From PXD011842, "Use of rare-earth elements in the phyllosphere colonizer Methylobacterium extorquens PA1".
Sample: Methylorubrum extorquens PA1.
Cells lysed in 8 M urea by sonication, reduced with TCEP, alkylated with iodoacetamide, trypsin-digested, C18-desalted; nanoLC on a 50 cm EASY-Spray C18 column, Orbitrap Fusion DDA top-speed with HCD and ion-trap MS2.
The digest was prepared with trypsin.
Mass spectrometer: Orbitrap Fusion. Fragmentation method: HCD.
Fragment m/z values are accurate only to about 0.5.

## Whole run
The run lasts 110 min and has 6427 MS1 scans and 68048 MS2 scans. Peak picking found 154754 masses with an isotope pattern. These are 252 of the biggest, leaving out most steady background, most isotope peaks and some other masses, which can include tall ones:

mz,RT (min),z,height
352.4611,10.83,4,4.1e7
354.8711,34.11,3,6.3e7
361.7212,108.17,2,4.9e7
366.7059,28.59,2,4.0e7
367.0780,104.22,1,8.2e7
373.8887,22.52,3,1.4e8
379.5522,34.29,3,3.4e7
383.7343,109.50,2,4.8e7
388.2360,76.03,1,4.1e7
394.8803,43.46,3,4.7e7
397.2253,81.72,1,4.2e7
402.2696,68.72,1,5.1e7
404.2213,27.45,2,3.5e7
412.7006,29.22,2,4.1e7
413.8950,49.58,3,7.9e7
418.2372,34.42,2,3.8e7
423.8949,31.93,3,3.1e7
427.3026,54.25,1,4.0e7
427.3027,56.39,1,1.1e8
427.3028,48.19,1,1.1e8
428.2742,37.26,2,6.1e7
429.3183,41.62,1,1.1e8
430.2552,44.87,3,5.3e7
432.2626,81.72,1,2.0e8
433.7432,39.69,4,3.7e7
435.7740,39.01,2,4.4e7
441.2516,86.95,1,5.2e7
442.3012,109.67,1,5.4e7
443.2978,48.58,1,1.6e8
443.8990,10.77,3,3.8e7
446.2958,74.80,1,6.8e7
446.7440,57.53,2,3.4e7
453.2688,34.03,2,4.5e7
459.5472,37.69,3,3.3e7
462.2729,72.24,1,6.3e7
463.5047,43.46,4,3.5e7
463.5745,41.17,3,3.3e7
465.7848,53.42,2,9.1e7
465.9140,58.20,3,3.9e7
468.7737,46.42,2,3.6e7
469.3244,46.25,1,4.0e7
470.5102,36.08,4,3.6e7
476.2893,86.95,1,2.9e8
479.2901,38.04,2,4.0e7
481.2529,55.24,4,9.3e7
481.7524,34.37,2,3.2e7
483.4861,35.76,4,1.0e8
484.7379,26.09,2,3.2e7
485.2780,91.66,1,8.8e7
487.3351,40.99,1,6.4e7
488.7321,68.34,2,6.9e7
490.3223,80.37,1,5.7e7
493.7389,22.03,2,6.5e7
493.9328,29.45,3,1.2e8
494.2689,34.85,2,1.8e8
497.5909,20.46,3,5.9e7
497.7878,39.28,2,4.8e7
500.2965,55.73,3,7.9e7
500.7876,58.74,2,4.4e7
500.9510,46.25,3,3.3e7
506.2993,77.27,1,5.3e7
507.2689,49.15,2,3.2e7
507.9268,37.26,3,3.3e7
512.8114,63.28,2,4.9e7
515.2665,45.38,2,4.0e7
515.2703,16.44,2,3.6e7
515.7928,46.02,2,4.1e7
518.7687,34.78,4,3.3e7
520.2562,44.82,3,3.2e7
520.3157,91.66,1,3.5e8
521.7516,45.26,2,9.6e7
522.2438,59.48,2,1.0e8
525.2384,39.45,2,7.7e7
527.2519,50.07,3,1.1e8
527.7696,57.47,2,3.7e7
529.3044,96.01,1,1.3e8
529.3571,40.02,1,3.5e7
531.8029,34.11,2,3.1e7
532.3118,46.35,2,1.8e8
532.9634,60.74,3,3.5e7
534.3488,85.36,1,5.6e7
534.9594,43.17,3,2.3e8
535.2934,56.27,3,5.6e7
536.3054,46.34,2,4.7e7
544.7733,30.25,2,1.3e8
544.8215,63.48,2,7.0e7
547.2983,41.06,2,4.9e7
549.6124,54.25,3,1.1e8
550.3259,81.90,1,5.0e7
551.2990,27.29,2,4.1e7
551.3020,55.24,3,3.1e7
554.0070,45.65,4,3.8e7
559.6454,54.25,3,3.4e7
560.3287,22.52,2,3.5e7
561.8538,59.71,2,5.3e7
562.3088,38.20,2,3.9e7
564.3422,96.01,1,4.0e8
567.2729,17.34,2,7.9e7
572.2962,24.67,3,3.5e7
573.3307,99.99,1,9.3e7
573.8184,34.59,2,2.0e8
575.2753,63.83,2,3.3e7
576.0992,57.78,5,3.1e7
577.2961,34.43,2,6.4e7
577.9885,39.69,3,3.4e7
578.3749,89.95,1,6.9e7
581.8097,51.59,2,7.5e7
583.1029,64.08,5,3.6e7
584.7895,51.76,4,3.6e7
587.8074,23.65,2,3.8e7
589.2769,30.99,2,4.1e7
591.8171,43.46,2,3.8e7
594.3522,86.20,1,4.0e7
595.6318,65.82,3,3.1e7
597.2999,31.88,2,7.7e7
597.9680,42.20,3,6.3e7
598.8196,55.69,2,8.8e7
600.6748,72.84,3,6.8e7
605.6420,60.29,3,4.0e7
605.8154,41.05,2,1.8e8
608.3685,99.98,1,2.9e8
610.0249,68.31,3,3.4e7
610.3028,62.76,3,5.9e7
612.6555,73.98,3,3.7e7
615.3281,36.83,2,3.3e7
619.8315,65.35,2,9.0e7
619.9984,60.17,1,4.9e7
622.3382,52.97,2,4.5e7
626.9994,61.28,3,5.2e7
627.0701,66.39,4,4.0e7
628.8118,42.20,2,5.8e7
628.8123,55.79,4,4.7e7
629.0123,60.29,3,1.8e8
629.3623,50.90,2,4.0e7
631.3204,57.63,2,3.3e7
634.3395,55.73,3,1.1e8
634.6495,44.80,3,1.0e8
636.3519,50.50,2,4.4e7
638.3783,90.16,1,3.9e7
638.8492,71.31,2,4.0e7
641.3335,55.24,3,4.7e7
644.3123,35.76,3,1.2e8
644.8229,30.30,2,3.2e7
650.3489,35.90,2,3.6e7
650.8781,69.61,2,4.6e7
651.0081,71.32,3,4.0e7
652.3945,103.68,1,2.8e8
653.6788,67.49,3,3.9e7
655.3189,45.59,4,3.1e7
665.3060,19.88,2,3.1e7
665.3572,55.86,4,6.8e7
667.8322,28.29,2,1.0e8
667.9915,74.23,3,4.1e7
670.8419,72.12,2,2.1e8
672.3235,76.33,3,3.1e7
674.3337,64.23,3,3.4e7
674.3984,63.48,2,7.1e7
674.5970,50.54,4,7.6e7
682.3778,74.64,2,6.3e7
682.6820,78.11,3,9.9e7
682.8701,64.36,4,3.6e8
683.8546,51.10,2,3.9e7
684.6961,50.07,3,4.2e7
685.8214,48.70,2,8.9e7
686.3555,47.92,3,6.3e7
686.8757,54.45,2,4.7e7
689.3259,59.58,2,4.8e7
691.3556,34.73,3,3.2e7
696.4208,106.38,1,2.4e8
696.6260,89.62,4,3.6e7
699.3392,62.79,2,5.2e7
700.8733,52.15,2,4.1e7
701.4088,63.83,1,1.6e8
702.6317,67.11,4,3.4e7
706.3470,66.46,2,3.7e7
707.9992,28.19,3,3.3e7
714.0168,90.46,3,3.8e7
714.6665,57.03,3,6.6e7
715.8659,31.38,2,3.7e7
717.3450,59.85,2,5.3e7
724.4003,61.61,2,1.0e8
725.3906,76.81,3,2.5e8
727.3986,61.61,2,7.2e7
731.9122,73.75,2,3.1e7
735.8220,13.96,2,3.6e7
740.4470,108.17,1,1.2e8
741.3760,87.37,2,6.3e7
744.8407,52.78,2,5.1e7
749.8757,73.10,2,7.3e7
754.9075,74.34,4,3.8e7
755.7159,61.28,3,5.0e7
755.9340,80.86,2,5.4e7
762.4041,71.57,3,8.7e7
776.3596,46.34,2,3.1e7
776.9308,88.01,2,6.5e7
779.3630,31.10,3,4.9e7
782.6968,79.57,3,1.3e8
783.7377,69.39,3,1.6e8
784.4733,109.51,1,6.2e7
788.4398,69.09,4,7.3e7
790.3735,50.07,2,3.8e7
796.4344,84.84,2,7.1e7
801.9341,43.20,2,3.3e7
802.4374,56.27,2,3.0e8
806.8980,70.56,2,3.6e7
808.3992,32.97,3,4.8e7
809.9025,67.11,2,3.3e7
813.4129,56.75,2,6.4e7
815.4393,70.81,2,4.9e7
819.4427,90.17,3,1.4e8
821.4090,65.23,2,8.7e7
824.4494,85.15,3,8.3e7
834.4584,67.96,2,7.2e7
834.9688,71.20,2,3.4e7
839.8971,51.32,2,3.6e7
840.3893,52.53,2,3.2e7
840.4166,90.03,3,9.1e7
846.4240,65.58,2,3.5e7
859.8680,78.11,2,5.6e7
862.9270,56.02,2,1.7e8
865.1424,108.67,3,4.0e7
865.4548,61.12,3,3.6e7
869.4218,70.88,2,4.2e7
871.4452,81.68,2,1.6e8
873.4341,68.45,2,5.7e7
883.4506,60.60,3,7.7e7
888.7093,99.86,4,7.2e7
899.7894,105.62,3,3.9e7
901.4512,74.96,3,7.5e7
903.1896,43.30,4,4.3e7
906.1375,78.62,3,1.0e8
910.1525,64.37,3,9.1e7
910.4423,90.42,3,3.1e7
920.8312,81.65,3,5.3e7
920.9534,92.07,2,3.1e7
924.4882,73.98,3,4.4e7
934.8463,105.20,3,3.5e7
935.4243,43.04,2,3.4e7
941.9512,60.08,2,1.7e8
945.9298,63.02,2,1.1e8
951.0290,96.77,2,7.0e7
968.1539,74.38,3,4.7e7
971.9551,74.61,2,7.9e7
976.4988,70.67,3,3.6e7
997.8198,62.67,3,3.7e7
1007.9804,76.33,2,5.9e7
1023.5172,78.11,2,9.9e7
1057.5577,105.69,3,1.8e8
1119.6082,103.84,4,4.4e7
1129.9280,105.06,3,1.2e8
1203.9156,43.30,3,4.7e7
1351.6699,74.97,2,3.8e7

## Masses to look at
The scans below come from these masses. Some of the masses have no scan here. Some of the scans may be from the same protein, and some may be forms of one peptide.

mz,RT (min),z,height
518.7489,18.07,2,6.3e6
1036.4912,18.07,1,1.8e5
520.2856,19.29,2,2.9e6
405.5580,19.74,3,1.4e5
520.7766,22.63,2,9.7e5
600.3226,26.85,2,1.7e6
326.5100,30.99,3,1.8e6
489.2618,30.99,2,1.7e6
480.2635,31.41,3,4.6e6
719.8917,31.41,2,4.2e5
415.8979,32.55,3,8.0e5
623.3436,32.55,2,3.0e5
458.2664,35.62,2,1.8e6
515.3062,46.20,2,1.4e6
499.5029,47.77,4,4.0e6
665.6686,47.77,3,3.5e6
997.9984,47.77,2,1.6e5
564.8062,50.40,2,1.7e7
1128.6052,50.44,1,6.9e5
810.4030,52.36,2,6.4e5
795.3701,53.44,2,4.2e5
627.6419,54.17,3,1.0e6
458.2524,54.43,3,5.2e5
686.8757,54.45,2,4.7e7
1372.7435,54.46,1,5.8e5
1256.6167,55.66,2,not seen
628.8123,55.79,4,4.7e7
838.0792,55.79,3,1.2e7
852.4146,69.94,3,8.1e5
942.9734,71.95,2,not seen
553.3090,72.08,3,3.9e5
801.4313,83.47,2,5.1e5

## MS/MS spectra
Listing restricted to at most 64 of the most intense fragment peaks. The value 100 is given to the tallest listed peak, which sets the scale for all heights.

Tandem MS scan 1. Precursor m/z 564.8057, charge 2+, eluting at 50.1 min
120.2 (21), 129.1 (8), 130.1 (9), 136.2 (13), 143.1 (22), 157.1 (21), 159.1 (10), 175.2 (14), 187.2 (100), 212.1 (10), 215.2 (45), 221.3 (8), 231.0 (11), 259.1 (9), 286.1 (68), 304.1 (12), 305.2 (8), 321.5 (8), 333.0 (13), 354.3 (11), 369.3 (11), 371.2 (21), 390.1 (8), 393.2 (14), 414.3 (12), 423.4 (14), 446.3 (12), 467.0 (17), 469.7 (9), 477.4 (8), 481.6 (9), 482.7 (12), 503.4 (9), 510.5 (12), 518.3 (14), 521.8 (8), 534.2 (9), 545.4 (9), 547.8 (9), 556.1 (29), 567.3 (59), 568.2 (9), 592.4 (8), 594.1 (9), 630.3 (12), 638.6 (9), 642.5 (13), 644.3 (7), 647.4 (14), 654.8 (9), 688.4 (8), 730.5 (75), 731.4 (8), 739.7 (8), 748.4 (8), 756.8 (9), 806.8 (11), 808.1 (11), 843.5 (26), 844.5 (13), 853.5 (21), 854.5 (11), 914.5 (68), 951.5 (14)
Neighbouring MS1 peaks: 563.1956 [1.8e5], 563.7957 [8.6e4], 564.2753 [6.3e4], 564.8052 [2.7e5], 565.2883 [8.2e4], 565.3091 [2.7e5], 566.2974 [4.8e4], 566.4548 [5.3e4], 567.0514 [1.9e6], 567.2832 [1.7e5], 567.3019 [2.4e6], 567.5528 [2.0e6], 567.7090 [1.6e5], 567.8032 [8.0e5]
Identified fragments:
* 175.2 = y1 +R
* 567.3 = y5
* 730.5 = y6 +Y
* 843.5 = y7 +L
* 914.5 = y8 +A
* 215.2 = b2 +TL
* 286.1 = b3 +A
* 157.1 = y1-H2O
* 187.2 = a2
* 556.1 = parent-H2O^2+
* 136.2 = imm(Y)
* 568.2 = y5 isotope
* 731.4 = y6 isotope
* 844.5 = y7 isotope
Sequences that fit:
* TLALYGTYAR: firm
Protein: DUF4142 domain-containing protein (TK0001_0432, A0A2N9AI62, Methylorubrum extorquens)

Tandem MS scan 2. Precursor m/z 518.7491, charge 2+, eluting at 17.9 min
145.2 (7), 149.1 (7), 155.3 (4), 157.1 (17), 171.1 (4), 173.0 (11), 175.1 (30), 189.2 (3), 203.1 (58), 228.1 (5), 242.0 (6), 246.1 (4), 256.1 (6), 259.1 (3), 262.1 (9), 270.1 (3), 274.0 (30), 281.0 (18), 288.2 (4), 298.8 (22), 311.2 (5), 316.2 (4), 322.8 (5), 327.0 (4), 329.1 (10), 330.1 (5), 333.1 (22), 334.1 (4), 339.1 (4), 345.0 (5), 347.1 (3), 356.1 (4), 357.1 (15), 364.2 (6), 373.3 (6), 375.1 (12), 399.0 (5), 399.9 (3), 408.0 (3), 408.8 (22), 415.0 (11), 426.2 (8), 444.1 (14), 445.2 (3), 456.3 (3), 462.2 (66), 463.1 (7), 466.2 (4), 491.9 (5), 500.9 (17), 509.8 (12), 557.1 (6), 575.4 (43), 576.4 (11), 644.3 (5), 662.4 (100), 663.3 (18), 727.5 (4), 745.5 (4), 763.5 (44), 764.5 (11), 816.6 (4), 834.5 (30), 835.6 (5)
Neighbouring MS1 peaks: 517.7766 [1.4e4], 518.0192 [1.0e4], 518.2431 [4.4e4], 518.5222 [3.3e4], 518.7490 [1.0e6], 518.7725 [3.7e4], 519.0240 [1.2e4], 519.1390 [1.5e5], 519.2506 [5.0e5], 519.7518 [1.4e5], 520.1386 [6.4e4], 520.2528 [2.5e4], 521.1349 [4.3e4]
Identified fragments:
* 262.1 = y2 +SR
* 333.1 = y3 +A
* 575.4 = y5 +IE
* 662.4 = y6 +S
* 763.5 = y7 +T
* 834.5 = y8 +A
* 203.1 = b2 +SD
* 274.0 = b3 +A
* 375.1 = b4 +T
* 157.1 = y1-H2O
* 316.2 = y3-NH3
* 644.3 = y6-H2O
* 745.5 = y7-H2O
* 816.6 = y8-H2O
* 408.8 = y8-H2O^2+
* 256.1 = b3-H2O
* 357.1 = b4-H2O
* 246.1 = a3
* 347.1 = a4
* 175.1 = y1 or a2
* 444.1 = b5-H2O or y4-H2O
* 462.2 = y4 or b5
* 509.8 = parent-H2O^2+
* 576.4 = y5 isotope
* 663.3 = y6 isotope
* 764.5 = y7 isotope
* 835.6 = y8 isotope
Sequences that fit:
* SDATSIEASR: firm
Protein: DUF4142 domain-containing protein (TK0001_0432, A0A2N9AI62, Methylorubrum extorquens)

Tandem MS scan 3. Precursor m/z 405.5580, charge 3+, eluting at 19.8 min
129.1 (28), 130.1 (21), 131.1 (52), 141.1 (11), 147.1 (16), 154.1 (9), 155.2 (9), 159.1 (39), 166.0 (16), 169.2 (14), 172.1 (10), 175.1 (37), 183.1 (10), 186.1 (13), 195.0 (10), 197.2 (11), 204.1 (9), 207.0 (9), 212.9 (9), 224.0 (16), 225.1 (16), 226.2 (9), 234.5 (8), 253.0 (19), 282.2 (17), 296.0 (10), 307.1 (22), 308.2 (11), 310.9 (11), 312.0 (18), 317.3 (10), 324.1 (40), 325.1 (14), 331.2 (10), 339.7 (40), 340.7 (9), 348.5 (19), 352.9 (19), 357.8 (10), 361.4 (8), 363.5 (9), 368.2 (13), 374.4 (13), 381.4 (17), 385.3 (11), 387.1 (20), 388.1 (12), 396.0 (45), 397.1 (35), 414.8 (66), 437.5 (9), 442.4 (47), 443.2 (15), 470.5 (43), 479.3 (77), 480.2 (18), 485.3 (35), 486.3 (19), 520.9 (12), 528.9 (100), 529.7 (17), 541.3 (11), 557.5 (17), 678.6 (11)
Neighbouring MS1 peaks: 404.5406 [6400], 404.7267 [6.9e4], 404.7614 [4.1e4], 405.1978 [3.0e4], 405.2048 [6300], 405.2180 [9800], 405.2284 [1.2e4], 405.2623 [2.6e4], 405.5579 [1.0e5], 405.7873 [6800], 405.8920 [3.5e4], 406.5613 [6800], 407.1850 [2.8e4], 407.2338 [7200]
Identified fragments:
* 175.1 = y1 +R
* 331.2 = y2 +R
* 357.8 = y6^2+
* 414.8 = y7^2+ +N
* 479.3 = y8^2+ +E
* 528.9 = y9^2+ +V
* 159.1 = b2 +SA
* 387.1 = b4 +VE
* 520.9 = b10^2+
* 141.1 = b2-H2O
* 131.1 = a2
Sequences that fit:
* SAVENGVNLRR: firm
Protein: Glycine dehydrogenase (decarboxylating) (gcvP, A0A2N9AXB4, Methylorubrum extorquens)

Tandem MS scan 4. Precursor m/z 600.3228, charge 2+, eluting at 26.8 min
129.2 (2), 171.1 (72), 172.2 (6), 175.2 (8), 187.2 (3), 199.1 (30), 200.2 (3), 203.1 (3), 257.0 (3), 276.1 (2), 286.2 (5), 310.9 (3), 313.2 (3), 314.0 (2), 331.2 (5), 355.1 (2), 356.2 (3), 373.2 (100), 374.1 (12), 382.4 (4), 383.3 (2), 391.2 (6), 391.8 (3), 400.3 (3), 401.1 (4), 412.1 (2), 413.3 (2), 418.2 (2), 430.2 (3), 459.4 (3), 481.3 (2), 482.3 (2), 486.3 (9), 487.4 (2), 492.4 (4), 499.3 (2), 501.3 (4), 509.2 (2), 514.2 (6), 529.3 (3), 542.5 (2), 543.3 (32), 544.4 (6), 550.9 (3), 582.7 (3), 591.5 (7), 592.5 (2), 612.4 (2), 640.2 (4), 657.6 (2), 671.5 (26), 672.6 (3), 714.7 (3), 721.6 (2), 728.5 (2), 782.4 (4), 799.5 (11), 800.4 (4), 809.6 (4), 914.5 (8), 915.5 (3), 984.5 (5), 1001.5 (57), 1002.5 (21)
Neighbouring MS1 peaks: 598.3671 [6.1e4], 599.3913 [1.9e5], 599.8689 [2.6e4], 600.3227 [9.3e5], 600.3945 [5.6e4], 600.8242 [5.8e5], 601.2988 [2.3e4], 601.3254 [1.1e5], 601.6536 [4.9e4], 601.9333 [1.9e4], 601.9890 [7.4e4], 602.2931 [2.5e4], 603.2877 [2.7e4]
Identified fragments:
* 175.2 = y1 +R
* 276.1 = y2 +T
* 373.2 = y3 +P
* 486.3 = y4 +I
* 543.3 = y5 +G
* 671.5 = y6 +Q
* 799.5 = y7 +Q
* 914.5 = y8 +D
* 1001.5 = y9 +S
* 199.1 = b2 +VV
* 286.2 = b3 +S
* 529.3 = b5 +DQ
* 356.2 = y3-NH3
* 782.4 = y7-NH3
* 984.5 = y9-NH3
* 171.1 = a2
* 374.1 = y3 isotope
* 487.4 = y4 isotope
* 544.4 = y5 isotope
* 672.6 = y6 isotope
* 800.4 = y7 isotope
* 915.5 = y8 isotope
* 1002.5 = y9 isotope
Sequences that fit:
* VVSDQQGIPTR: firm
Protein: DUF4142 domain-containing protein (TK0001_0432, A0A2N9AI62, Methylorubrum extorquens)

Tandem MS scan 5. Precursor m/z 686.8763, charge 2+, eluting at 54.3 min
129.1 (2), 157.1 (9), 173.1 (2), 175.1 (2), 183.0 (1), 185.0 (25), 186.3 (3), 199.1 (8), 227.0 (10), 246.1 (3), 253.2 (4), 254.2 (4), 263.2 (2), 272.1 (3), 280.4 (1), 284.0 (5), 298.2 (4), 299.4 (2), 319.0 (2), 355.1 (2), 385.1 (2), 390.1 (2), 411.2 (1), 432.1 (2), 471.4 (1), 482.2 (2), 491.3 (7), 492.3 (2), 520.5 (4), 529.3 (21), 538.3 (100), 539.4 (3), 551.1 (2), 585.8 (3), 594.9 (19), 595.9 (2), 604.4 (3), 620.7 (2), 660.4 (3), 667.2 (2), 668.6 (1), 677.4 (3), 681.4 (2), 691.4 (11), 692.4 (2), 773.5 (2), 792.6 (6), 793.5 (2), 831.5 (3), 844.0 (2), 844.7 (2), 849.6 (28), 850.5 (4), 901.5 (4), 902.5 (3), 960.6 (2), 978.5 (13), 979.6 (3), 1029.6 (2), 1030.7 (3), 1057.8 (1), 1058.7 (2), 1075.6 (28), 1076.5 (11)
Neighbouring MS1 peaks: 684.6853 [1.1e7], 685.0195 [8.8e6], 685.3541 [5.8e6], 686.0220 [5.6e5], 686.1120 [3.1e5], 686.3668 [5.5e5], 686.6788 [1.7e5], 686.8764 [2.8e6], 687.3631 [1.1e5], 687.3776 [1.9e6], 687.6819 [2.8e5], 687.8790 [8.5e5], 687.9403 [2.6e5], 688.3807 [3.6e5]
Identified fragments:
* 491.3 = y5
* 604.4 = y6 +L
* 691.4 = y7 +S
* 792.6 = y8 +T
* 849.6 = y9 +G
* 978.5 = y10 +E
* 1075.6 = y11 +P
* 538.3 = y11^2+
* 594.9 = y12^2+ +L
* 185.0 = b2 +AL
* 298.2 = b3 +L
* 831.5 = y9-H2O
* 529.3 = y11-H2O^2+
* 585.8 = y12-H2O^2+
* 157.1 = y1-H2O or a2
* 492.3 = y5 isotope
* 692.4 = y7 isotope
* 793.5 = y8 isotope
* 850.5 = y9 isotope
* 979.6 = y10 isotope
* 1076.5 = y11 isotope
Sequences that fit:
* ALLPEGTSLTASGR: firm
Protein: DUF4142 domain-containing protein (TK0001_0432, A0A2N9AI62, Methylorubrum extorquens)

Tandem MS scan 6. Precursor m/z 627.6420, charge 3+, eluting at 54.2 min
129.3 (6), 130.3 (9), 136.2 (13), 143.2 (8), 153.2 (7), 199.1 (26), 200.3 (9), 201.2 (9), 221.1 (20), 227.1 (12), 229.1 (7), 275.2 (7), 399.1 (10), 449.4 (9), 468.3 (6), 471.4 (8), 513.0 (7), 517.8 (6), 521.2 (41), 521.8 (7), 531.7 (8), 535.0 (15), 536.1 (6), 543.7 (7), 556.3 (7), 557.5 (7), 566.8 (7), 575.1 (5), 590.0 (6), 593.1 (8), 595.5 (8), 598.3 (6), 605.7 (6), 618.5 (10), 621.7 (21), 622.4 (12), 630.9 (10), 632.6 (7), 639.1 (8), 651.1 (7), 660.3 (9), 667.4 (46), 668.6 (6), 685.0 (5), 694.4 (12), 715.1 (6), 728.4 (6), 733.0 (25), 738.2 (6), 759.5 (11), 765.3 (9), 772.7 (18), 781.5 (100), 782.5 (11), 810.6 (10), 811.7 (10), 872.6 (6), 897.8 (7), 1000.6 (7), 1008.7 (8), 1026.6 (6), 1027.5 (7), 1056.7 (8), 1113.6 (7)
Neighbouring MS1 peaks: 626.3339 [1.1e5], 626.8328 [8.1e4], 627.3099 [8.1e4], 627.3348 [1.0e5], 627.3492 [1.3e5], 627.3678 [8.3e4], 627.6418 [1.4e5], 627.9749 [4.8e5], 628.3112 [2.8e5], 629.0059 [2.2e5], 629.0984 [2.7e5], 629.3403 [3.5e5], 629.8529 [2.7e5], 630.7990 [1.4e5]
Identified fragments:
* 694.4 = y6
* 765.3 = y7 +A
* 1056.7 = y10 +GPH
* 1113.6 = y11 +G
* 557.5 = y11^2+
* 639.1 = y12^2+ +Y
* 667.4 = y13^2+ +G
* 733.0 = y14^2+ +M
* 781.5 = y15^2+ +P
* 521.2 = y15^3+
* 221.1 = b2 +YG
* 399.1 = b4-H2O
* 621.7 = parent-H2O^3+
Sequences that fit:
* YGVPMGYGGPHAAYLATR: firm
Protein: Glycine dehydrogenase (decarboxylating) (gcvP, A0A2N9AXB4, Methylorubrum extorquens)

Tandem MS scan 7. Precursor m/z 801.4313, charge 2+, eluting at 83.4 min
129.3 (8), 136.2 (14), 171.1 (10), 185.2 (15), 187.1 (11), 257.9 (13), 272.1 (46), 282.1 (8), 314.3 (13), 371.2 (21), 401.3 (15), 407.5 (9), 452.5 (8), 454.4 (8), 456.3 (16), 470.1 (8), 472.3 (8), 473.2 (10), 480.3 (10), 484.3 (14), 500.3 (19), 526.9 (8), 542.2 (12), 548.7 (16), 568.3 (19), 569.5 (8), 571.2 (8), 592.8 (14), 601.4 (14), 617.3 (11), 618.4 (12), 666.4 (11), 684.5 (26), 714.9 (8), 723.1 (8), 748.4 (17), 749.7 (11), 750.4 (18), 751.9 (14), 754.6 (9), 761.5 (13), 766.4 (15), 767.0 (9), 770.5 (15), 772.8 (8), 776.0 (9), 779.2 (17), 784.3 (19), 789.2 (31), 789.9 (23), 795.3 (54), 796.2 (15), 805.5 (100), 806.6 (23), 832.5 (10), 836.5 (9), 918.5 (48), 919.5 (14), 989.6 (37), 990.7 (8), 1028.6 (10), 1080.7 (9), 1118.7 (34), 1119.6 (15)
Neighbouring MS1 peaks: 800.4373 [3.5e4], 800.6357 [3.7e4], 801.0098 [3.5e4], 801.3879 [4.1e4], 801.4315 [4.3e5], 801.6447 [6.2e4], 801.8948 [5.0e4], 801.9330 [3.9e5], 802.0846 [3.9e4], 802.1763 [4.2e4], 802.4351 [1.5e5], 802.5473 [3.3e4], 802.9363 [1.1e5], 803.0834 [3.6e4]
Identified fragments:
* 272.1 = y2 +PR
* 401.3 = y3 +E
* 500.3 = y4 +V
* 601.4 = y5 +T
* 748.4 = y6 +F
* 805.5 = y7 +G
* 918.5 = y8 +L
* 989.6 = y9 +A
* 1118.7 = y10 +E
* 185.2 = b2 +LA
* 314.3 = b3 +E
* 371.2 = b4 +G
* 484.3 = b5 +L
* 684.5 = b7 +EA
* 666.4 = b7-H2O
* 836.5 = b9-H2O
* 456.3 = a5
* 806.6 = y7 isotope
* 919.5 = y8 isotope
* 990.7 = y9 isotope
* 1119.6 = y10 isotope
Sequences that fit:
* LAEGLEALGFTVEPR: firm
Protein: Glycine dehydrogenase (decarboxylating) (gcvP, A0A2N9AXB4, Methylorubrum extorquens)

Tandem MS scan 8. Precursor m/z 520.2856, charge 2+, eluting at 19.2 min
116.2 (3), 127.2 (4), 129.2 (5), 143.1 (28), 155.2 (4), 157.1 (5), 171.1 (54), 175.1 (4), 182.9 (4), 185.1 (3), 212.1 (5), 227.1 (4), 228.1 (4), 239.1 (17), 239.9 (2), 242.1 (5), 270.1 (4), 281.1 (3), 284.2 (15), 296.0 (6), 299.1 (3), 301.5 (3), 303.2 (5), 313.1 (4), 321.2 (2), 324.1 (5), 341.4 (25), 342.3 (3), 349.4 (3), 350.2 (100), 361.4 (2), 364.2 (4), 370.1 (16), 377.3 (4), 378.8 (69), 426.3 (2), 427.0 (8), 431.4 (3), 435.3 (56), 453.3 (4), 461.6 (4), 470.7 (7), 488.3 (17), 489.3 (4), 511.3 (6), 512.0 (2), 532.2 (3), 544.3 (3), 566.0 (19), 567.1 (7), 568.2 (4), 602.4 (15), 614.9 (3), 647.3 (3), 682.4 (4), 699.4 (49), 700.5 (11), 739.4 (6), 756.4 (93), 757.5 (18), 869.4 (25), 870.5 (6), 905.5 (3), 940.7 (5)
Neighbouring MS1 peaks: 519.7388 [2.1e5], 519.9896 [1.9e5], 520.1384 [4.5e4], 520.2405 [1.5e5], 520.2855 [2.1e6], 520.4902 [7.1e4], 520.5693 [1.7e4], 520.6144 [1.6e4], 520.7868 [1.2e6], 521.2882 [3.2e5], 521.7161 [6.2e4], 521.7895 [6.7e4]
Identified fragments:
* 175.1 = y1 +R
* 303.2 = y2 +Q
* 431.4 = y3 +Q
* 488.3 = y4 +G
* 602.4 = y5 +N
* 699.4 = y6 +P
* 350.2 = y6^2+
* 756.4 = y7 +G
* 378.8 = y7^2+
* 869.4 = y8 +L
* 435.3 = y8^2+
* 940.7 = y9 +A
* 171.1 = b2 +VA
* 284.2 = b3 +L
* 341.4 = b4 +G
* 682.4 = y6-NH3
* 739.4 = y7-NH3
* 143.1 = a2
* 489.3 = y4 isotope
* 700.5 = y6 isotope
* 757.5 = y7 isotope
* 870.5 = y8 isotope
Sequences that fit:
* VALGPNGQQR: firm
Protein: DUF4142 domain-containing protein (TK0001_0432, A0A2N9AI62, Methylorubrum extorquens)

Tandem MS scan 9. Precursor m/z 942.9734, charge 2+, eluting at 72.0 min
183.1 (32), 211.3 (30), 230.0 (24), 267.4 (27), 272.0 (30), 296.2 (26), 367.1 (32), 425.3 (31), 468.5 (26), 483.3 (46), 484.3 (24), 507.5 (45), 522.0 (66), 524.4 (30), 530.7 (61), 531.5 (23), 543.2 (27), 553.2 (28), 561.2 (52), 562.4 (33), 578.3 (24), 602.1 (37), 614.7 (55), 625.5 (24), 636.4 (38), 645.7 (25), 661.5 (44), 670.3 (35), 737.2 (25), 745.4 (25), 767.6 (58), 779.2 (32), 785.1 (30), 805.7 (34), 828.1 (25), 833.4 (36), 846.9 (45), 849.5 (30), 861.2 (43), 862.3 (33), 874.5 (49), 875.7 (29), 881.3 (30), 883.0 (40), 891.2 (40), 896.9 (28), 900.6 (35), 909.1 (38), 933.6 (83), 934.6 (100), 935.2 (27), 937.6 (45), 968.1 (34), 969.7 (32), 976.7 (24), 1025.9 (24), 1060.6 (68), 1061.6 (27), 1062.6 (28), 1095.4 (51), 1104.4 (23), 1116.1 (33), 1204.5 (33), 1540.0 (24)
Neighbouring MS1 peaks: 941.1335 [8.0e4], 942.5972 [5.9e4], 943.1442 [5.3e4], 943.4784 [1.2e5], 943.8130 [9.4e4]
Identified fragments: -
Sequences that fit: none found

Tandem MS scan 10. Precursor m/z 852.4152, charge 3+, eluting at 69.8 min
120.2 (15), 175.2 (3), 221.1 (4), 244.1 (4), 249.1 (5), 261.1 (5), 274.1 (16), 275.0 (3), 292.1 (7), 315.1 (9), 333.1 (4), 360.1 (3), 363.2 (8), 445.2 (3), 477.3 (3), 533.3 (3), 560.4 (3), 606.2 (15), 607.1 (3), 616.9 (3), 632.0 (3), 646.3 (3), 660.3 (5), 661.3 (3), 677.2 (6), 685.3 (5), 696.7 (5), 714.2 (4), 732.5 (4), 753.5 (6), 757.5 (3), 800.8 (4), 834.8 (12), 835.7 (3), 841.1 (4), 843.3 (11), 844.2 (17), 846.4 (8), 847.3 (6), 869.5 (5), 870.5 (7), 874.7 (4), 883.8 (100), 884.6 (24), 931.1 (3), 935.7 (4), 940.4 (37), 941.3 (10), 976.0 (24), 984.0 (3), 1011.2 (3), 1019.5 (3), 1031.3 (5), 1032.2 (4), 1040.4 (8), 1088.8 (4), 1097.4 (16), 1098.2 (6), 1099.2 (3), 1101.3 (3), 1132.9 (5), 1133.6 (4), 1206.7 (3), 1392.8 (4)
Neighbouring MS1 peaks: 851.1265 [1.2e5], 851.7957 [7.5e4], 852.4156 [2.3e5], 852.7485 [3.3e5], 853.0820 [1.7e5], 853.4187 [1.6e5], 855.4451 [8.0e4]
Identified fragments:
* 175.2 = y1 +R
* 360.1 = y3 +AN
* 732.5 = y7
* 940.4 = y9 +AH
* 753.5 = y14^2+
* 883.8 = y16^2+ +PY
* 1040.4 = y19^2+ +EAL
* 1097.4 = y20^2+ +N
* 292.1 = b2 +[Carbamyl]-TF
* 363.2 = b3 +A
* 606.2 = b5 +NE
* 677.2 = b6 +A
* 844.2 = b15^2+
* 274.1 = b2-H2O
* 834.8 = y15^2+ or b15-H2O^2+
* 607.1 = b5 isotope
* 941.3 = y9 isotope
Sequences that fit:
* [Carbamyl]-TFANEALPYIADEHAHSATLANR: good
Protein: DUF4142 domain-containing protein (TK0001_0432, A0A2N9AI62, Methylorubrum extorquens)

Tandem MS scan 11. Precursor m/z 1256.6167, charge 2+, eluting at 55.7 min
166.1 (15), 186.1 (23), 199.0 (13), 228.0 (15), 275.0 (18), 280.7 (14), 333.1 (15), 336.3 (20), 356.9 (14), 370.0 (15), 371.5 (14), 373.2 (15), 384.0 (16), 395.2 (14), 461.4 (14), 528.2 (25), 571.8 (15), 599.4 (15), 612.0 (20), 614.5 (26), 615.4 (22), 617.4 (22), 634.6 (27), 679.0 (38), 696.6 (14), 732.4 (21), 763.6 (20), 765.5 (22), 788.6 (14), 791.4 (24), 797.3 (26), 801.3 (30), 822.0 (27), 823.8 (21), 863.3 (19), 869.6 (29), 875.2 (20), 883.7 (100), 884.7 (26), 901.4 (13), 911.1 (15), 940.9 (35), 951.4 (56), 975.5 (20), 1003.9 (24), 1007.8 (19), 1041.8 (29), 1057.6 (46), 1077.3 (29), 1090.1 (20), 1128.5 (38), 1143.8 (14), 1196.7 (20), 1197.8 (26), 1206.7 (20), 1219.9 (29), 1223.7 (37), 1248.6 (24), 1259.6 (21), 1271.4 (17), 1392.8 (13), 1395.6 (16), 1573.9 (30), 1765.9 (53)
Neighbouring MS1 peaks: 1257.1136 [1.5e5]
Against scan 10, the neutral mass is about 43.00 Da lighter. Shared peaks include scan 10's y7 and y16^2+. Shifted by that mass: scan 10's b6 to 634.6.
Identified fragments:
* 732.4 = y7
* 869.6 = y8 +H
* 940.9 = y9 +A
* 1206.7 = y11 +EH
* 1392.8 = y13 +AD
* 1765.9 = y16 +PYI
* 883.7 = y16^2+
* 975.5 = y18^2+ +AL
* 634.6 = b6
* 1007.8 = b9 +LPY
* 617.4 = b6-NH3
* 1077.3 = b20^2+ or y10
Sequences that fit:
* TFANEALPYIADEHAHSATLANR: good
Protein: DUF4142 domain-containing protein (TK0001_0432, A0A2N9AI62, Methylorubrum extorquens)

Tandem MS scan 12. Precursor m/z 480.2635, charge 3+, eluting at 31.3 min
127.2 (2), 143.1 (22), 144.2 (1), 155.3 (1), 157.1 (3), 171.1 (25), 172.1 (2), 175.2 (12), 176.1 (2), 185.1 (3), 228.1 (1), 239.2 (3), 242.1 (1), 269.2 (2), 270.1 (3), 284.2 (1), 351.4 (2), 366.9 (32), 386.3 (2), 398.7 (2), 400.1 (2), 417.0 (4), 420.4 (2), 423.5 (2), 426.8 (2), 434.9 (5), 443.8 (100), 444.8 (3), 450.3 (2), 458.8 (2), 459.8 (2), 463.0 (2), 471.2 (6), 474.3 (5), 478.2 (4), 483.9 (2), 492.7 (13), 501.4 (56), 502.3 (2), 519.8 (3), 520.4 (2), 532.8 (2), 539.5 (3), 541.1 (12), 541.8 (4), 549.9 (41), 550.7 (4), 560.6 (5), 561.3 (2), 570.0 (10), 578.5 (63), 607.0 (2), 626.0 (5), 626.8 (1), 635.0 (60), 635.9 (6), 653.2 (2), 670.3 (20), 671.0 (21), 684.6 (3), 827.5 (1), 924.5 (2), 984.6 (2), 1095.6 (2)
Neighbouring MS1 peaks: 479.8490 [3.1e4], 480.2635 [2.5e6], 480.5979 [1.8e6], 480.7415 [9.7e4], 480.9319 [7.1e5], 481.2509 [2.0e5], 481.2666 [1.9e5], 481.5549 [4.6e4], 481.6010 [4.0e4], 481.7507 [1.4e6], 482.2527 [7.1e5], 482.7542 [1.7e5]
Against scan 8, the neutral mass is about 399.21 Da heavier. Recurring here: that scan's b2 and y1. Shifted by that mass, divided by the ion's charge: scan 8's y6^2+ to 549.9 (y9^2+ here), y7^2+ to 578.5 (y10^2+ here), y8^2+ to 635.0 (y11^2+ here).
Identified fragments:
* 175.2 = y1 +R
* 417.0 = y3 +LE
* 443.8 = y7^2+
* 501.4 = y8^2+ +N[Deamidated]
* 549.9 = y9^2+ +P
* 366.9 = y9^3+
* 578.5 = y10^2+ +G
* 635.0 = y11^2+ +L
* 670.3 = y12^2+ +A
* 171.1 = b2 +VA
* 157.1 = y1-H2O
* 626.0 = y11-H2O^2+
* 143.1 = a2
* 492.7 = y8-NH3^2+ or y8-H2O^2+
* 541.1 = y9-H2O^2+ or y9-NH3^2+
* 474.3 = parent-H2O^3+
Sequences that fit:
* VALGPN[Deamidated]GQQRLER: good
Protein: DUF4142 domain-containing protein (TK0001_0432, A0A2N9AI62, Methylorubrum extorquens)

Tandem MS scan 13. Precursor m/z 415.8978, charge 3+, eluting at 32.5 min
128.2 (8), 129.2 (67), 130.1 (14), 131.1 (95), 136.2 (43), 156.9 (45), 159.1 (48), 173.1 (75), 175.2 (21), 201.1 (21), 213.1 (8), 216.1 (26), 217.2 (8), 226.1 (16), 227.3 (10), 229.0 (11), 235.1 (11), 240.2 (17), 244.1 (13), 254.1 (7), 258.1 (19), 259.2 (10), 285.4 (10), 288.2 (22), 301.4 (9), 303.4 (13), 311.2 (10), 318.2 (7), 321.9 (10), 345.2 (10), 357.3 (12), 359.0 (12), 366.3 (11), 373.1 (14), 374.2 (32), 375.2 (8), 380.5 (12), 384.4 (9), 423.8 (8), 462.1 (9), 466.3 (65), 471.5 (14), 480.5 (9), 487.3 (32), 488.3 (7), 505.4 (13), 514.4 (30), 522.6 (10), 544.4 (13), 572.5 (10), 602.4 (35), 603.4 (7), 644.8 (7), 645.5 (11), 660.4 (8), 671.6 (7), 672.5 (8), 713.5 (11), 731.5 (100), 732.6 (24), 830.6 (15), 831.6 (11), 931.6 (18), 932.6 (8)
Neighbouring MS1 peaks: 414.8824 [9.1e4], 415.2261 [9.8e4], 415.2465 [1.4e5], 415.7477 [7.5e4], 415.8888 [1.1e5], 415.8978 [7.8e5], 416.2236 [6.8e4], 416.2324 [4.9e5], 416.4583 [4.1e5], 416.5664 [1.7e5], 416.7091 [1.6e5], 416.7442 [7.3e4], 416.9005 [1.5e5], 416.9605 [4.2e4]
Identified fragments:
* 175.2 = y1 +R
* 303.4 = y2 +K
* 374.2 = y3 +A
* 487.3 = y4 +I
* 602.4 = y5 +D
* 731.5 = y6 +E
* 366.3 = y6^2+
* 830.6 = y7 +V
* 931.6 = y8 +T
* 466.3 = y8^2+
* 544.4 = y10^2+ +GV
* 159.1 = b2 +SA
* 216.1 = b3 +G
* 258.1 = b6^2+ +VTV
* 380.5 = b8^2+ +ED
* 131.1 = a2
* 375.2 = y3 isotope
* 488.3 = y4 isotope
* 603.4 = y5 isotope
* 732.6 = y6 isotope
* 831.6 = y7 isotope
* 932.6 = y8 isotope
Sequences that fit:
* SAGVTVEDIAKR: firm
Protein: Glycine dehydrogenase (decarboxylating) (gcvP, A0A2N9AXB4, Methylorubrum extorquens)

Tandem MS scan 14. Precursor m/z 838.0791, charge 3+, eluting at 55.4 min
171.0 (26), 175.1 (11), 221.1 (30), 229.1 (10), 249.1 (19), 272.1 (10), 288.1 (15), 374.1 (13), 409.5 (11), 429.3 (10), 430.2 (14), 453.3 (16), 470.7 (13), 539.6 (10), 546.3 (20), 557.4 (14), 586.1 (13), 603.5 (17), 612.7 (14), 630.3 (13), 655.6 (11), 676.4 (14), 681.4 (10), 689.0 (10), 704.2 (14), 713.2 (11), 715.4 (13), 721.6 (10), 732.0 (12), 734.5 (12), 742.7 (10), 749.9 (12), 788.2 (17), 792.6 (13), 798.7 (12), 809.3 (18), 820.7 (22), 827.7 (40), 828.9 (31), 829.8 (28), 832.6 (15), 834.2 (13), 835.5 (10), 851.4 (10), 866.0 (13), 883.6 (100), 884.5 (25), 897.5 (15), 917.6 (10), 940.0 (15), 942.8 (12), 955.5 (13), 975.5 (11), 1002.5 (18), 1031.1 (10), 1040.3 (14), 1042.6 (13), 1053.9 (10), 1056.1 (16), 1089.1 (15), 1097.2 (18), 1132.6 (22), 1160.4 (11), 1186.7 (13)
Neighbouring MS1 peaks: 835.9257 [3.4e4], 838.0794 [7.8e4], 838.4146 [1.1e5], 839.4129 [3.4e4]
Against scan 10, the neutral mass is about 43.01 Da lighter. The peaks in common include that scan's y1, y16^2+, y19^2+ and y20^2+. Moved by the same mass: that scan's b2 to 249.1.
Identified fragments:
* 175.1 = y1 +R
* 883.6 = y16^2+
* 940.0 = y17^2+ +L
* 975.5 = y18^2+ +A
* 1040.3 = y19^2+ +E
* 1097.2 = y20^2+ +N
* 1132.6 = y21^2+ +A
* 249.1 = b2 +TF
* 272.1 = y2-NH3
* 851.4 = y8-H2O
* 546.3 = b5-NH3
* 221.1 = a2
* 557.4 = y5-NH3 or y15^3+
Sequences that fit:
* TFANEALPYIADEHAHSATLANR: firm
Protein: DUF4142 domain-containing protein (TK0001_0432, A0A2N9AI62, Methylorubrum extorquens)

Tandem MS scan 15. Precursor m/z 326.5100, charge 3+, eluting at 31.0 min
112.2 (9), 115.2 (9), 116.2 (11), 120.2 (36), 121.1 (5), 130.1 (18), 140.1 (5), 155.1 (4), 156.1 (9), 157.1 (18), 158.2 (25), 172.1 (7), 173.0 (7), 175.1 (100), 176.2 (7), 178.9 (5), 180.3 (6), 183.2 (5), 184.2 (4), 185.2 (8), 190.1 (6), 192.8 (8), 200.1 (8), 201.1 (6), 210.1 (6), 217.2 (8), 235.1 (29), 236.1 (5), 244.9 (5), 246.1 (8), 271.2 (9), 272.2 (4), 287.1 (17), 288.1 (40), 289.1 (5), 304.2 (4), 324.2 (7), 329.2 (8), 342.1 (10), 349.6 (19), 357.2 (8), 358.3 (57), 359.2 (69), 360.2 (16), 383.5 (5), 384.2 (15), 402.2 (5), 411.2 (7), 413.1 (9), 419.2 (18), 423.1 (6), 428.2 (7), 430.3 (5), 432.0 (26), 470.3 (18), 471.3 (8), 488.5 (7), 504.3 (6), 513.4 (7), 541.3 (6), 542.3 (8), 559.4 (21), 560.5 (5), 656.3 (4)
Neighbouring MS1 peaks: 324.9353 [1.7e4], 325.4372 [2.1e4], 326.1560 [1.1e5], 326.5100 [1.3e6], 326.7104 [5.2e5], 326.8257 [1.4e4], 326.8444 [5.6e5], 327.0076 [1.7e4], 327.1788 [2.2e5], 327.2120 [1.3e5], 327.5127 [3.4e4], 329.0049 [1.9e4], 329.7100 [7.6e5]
Identified fragments:
* 175.1 = y1 +R
* 288.1 = y2 +L
* 359.2 = y3 +A
* 559.4 = y5 +AE
* 358.3 = y6^2+ +R
* 432.0 = y7^2+ +F
* 419.2 = b3 +DFR
* 157.1 = y1-H2O
* 235.1 = a2
* 271.2 = y2-NH3 or y5-H2O^2+
* 120.2 = imm(F)
* 360.2 = y3 isotope
* 560.5 = y5 isotope
Sequences that fit:
* DFRAEALR: firm
Protein: DUF4142 domain-containing protein (TK0001_0432, A0A2N9AI62, Methylorubrum extorquens)

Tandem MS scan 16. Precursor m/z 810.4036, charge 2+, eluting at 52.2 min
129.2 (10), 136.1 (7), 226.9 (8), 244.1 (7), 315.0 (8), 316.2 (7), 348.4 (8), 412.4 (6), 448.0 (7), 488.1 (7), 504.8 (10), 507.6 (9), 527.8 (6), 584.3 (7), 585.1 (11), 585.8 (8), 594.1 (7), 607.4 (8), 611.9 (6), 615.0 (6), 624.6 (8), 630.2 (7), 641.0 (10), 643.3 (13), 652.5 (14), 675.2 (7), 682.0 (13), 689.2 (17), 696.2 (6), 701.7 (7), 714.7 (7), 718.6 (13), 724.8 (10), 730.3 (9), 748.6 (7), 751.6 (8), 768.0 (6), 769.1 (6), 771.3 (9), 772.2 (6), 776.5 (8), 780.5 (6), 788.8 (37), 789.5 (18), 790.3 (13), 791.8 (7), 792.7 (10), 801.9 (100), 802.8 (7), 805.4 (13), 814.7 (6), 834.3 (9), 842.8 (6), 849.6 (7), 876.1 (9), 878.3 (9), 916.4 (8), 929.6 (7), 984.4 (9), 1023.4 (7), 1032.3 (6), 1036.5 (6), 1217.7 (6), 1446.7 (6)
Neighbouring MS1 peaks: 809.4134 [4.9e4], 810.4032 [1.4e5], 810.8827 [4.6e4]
Identified fragments: -
Sequences that fit: not identified

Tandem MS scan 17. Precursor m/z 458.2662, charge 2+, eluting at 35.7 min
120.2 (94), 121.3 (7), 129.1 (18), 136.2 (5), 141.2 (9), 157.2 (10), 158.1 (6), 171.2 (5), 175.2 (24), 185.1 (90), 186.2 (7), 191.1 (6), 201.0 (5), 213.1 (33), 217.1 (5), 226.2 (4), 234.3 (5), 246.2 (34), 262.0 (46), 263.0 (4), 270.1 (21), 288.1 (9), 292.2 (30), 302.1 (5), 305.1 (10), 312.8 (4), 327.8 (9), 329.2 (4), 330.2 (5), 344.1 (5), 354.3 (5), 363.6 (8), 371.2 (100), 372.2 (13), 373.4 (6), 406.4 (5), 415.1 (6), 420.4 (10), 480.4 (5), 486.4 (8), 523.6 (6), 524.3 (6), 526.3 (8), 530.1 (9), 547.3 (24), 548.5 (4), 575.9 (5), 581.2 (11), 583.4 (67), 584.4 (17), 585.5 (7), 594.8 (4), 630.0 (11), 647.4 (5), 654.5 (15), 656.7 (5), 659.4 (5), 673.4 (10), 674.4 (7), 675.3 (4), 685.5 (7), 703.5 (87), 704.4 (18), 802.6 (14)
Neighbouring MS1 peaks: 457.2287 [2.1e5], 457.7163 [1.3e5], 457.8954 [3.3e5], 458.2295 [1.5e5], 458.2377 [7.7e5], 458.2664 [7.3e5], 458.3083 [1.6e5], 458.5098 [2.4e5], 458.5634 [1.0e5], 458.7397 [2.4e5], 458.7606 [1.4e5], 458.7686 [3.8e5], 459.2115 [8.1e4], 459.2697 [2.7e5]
Identified fragments:
* 175.2 = y1 +R
* 246.2 = y2 +A
* 547.3 = y5 +SVD
* 703.5 = y7 +GV
* 802.6 = y8 +V
* 213.1 = b2 +IV
* 270.1 = b3 +G
* 157.2 = y1-H2O
* 685.5 = y7-H2O
* 185.1 = a2
* 548.5 = y5 isotope
* 704.4 = y7 isotope
Sequences that fit:
* IVGVSVDAR: firm
Protein: Glycine dehydrogenase (decarboxylating) (gcvP, A0A2N9AXB4, Methylorubrum extorquens)

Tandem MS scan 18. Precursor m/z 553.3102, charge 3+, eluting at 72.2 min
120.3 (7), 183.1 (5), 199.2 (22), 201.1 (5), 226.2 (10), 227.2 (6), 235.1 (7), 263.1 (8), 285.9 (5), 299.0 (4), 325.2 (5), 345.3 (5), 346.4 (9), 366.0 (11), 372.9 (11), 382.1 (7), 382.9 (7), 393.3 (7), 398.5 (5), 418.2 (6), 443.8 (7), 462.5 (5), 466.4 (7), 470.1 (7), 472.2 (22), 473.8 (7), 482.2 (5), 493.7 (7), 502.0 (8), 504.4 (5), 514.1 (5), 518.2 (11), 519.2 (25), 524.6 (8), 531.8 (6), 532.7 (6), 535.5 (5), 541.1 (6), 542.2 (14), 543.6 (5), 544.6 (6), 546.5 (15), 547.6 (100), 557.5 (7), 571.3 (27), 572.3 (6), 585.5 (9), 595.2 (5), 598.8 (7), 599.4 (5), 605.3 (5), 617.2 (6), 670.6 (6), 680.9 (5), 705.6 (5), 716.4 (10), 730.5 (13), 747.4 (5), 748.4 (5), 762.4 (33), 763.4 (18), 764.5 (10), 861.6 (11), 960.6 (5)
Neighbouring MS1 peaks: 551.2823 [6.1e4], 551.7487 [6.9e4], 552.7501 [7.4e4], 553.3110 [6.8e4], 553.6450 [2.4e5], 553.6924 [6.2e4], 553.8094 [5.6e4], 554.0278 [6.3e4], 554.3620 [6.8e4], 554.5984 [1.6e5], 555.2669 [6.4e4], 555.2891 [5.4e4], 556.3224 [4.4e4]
Identified fragments: -
Sequences that fit: unidentified

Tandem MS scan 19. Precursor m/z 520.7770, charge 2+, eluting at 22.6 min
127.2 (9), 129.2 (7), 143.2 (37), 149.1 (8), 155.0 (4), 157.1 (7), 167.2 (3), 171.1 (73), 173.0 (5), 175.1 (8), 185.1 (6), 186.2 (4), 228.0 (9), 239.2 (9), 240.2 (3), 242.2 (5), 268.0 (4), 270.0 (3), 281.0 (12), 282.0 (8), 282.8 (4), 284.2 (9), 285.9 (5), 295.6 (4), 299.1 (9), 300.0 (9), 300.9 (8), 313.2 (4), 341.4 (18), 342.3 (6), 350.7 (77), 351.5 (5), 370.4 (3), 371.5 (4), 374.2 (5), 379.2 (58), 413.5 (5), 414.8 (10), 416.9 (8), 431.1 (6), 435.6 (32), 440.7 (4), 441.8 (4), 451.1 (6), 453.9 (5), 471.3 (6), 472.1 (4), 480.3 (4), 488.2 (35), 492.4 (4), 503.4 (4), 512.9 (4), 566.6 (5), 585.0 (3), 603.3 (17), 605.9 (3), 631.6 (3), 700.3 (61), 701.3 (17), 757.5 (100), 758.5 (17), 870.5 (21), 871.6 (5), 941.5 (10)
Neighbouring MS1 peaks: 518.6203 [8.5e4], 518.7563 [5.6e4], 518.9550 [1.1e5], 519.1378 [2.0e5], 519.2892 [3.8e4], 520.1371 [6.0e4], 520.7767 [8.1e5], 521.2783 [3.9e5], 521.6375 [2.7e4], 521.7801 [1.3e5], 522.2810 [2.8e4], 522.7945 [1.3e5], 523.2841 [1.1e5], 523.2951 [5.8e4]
Against scan 8, this peptide measures about 0.98 Da heavier. Shared peaks include that scan's b3, b4, y1, y3, y4, y6^2+, y7^2+ and y8^2+.
Identified fragments:
* 175.1 = y1 +R
* 431.1 = y3 +QQ
* 488.2 = y4 +G
* 603.3 = y5 +N[Deamidated]
* 700.3 = y6 +P
* 350.7 = y6^2+
* 757.5 = y7 +G
* 379.2 = y7^2+
* 870.5 = y8 +L
* 435.6 = y8^2+
* 941.5 = y9 +A
* 171.1 = b2 +VA
* 284.2 = b3 +L
* 341.4 = b4 +G
* 157.1 = y1-H2O
* 143.2 = a2
* 313.2 = a4
* 701.3 = y6 isotope
* 758.5 = y7 isotope
* 871.6 = y8 isotope
Sequences that fit:
* VALGPN[Deamidated]GQQR: firm
Protein: DUF4142 domain-containing protein (TK0001_0432, A0A2N9AI62, Methylorubrum extorquens)

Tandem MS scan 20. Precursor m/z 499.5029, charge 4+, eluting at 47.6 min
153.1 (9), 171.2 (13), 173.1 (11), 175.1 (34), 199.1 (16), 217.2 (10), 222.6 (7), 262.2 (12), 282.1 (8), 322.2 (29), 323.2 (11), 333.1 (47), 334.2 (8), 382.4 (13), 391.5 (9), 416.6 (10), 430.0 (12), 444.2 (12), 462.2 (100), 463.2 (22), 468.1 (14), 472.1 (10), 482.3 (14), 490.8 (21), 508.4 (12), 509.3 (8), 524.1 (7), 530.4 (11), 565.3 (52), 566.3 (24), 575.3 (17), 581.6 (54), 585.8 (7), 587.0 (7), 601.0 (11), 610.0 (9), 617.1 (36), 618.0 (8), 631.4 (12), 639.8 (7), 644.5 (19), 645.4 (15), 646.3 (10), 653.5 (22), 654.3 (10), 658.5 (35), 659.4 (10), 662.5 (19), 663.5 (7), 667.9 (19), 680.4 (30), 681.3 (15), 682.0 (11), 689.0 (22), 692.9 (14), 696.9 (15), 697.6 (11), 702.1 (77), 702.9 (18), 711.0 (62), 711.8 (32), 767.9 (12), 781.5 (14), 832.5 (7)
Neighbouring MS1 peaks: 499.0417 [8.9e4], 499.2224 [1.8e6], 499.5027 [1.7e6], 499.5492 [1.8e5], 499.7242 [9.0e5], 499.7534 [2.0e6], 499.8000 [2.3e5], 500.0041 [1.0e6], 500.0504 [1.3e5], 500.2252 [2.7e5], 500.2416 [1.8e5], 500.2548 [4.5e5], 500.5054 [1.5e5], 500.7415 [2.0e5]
Against scan 2, this peptide measures about 958.50 Da heavier. Shared peaks include scan 2's y2, y3 and y5.
Identified fragments:
* 175.1 = y1 +R
* 262.2 = y2 +S
* 333.1 = y3 +A
* 462.2 = y4 +E
* 575.3 = y5 +I
* 653.5 = y12^2+
* 689.0 = y13^2+ +A
* 524.1 = b9^2+
* 581.6 = b10^2+ +D
* 617.1 = b11^2+ +A
* 711.0 = b13^2+ +TS
* 444.2 = y4-H2O
* 658.5 = b12-H2O^2+
* 463.2 = y4 isotope
Sequences that fit:
* DFRAEALRSDATSIEASR: firm
Protein: DUF4142 domain-containing protein (TK0001_0432, A0A2N9AI62, Methylorubrum extorquens)

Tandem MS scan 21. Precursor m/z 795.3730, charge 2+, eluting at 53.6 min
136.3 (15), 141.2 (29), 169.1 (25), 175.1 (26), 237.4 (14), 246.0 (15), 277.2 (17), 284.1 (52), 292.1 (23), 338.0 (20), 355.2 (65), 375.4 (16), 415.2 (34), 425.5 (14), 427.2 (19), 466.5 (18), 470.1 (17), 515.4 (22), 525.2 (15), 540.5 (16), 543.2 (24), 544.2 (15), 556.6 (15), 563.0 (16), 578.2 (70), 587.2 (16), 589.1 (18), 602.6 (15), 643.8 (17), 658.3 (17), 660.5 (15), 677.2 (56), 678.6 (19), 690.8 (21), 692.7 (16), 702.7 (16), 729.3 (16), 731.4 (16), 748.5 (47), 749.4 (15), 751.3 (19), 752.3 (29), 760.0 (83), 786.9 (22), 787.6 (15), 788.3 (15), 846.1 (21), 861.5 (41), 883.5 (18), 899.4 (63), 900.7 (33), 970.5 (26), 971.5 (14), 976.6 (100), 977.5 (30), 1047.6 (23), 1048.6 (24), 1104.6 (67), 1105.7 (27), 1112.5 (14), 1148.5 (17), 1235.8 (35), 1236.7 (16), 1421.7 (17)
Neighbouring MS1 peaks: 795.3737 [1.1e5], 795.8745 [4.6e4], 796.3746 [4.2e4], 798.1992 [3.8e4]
Identified fragments:
* 175.1 = y1 +R
* 578.2 = y5
* 677.2 = y6 +V
* 748.5 = y7 +A
* 861.5 = y8 +I
* 976.6 = y9 +D
* 1047.6 = y10 +A
* 1104.6 = y11 +G
* 1235.8 = y12 +M
* 1421.7 = y14 +GE
* 760.0 = y15^2+ +P
* 169.1 = b2 +AP
* 355.2 = b4 +GE
* 543.2 = b6 +MG
* 729.3 = b8 +AD
* 731.4 = y7-NH3
* 525.2 = b6-H2O
* 141.2 = a2
* 515.4 = a6 or y10-H2O^2+
* 749.4 = y7 isotope
* 977.5 = y9 isotope
* 1105.7 = y11 isotope
* 1236.7 = y12 isotope
Sequences that fit:
* APGEMGADIAVGSMQR: firm
Protein: Glycine dehydrogenase (decarboxylating) (gcvP, A0A2N9AXB4, Methylorubrum extorquens)

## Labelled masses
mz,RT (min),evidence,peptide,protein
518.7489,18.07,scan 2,SDATSIEASR,DUF4142 domain-containing protein (A0A2N9AI62)
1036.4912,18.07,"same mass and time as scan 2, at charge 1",SDATSIEASR,DUF4142 domain-containing protein (A0A2N9AI62)
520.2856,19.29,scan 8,VALGPNGQQR,DUF4142 domain-containing protein (A0A2N9AI62)
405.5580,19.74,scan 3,SAVENGVNLRR,gcvP
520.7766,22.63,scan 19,VALGPN[Deamidated]GQQR,DUF4142 domain-containing protein (A0A2N9AI62)
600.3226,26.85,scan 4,VVSDQQGIPTR,DUF4142 domain-containing protein (A0A2N9AI62)
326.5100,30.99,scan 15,DFRAEALR,DUF4142 domain-containing protein (A0A2N9AI62)
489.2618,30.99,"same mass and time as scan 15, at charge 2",DFRAEALR,DUF4142 domain-containing protein (A0A2N9AI62)
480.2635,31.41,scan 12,VALGPN[Deamidated]GQQRLER,DUF4142 domain-containing protein (A0A2N9AI62)
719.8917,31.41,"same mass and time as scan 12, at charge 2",VALGPN[Deamidated]GQQRLER,DUF4142 domain-containing protein (A0A2N9AI62)
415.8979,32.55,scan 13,SAGVTVEDIAKR,gcvP
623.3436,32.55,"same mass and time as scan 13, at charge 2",SAGVTVEDIAKR,gcvP
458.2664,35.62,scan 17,IVGVSVDAR,gcvP
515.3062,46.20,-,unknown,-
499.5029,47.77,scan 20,DFRAEALRSDATSIEASR,DUF4142 domain-containing protein (A0A2N9AI62)
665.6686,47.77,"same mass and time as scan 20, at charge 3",DFRAEALRSDATSIEASR,DUF4142 domain-containing protein (A0A2N9AI62)
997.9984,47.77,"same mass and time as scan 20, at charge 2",DFRAEALRSDATSIEASR,DUF4142 domain-containing protein (A0A2N9AI62)
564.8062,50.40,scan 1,TLALYGTYAR,DUF4142 domain-containing protein (A0A2N9AI62)
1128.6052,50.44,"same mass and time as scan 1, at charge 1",TLALYGTYAR,DUF4142 domain-containing protein (A0A2N9AI62)
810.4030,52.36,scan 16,unknown,-
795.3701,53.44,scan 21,APGEMGADIAVGSMQR,gcvP
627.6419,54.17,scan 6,YGVPMGYGGPHAAYLATR,gcvP
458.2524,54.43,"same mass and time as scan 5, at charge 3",ALLPEGTSLTASGR,DUF4142 domain-containing protein (A0A2N9AI62)
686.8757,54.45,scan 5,ALLPEGTSLTASGR,DUF4142 domain-containing protein (A0A2N9AI62)
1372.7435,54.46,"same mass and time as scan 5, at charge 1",ALLPEGTSLTASGR,DUF4142 domain-containing protein (A0A2N9AI62)
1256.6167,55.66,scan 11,TFANEALPYIADEHAHSATLANR,DUF4142 domain-containing protein (A0A2N9AI62)
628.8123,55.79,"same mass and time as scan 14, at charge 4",TFANEALPYIADEHAHSATLANR,DUF4142 domain-containing protein (A0A2N9AI62)
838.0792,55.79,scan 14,TFANEALPYIADEHAHSATLANR,DUF4142 domain-containing protein (A0A2N9AI62)
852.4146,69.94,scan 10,[Carbamyl]-TFANEALPYIADEHAHSATLANR,DUF4142 domain-containing protein (A0A2N9AI62)
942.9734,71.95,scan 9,unknown,-
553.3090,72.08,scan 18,unknown,-
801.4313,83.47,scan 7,LAEGLEALGFTVEPR,gcvP

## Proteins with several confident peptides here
- Scans 1, 2, 4, 5, 8, 10, 11, 12, 14, 15, 19 and 20: 9 peptides of DUF4142 domain-containing protein (TK0001_0432, A0A2N9AI62, Methylorubrum extorquens). These scans cover residues 45-62, 90-114, 158-170, 195-204 and 213-235 of its 238 residues.
- Scans 3, 6, 7, 13, 17 and 21: 6 peptides of Glycine dehydrogenase (decarboxylating) (gcvP, A0A2N9AXB4, Methylorubrum extorquens). These scans cover residues 254-287, 298-306, 368-382, 402-412 and 810-821 of its 948 residues.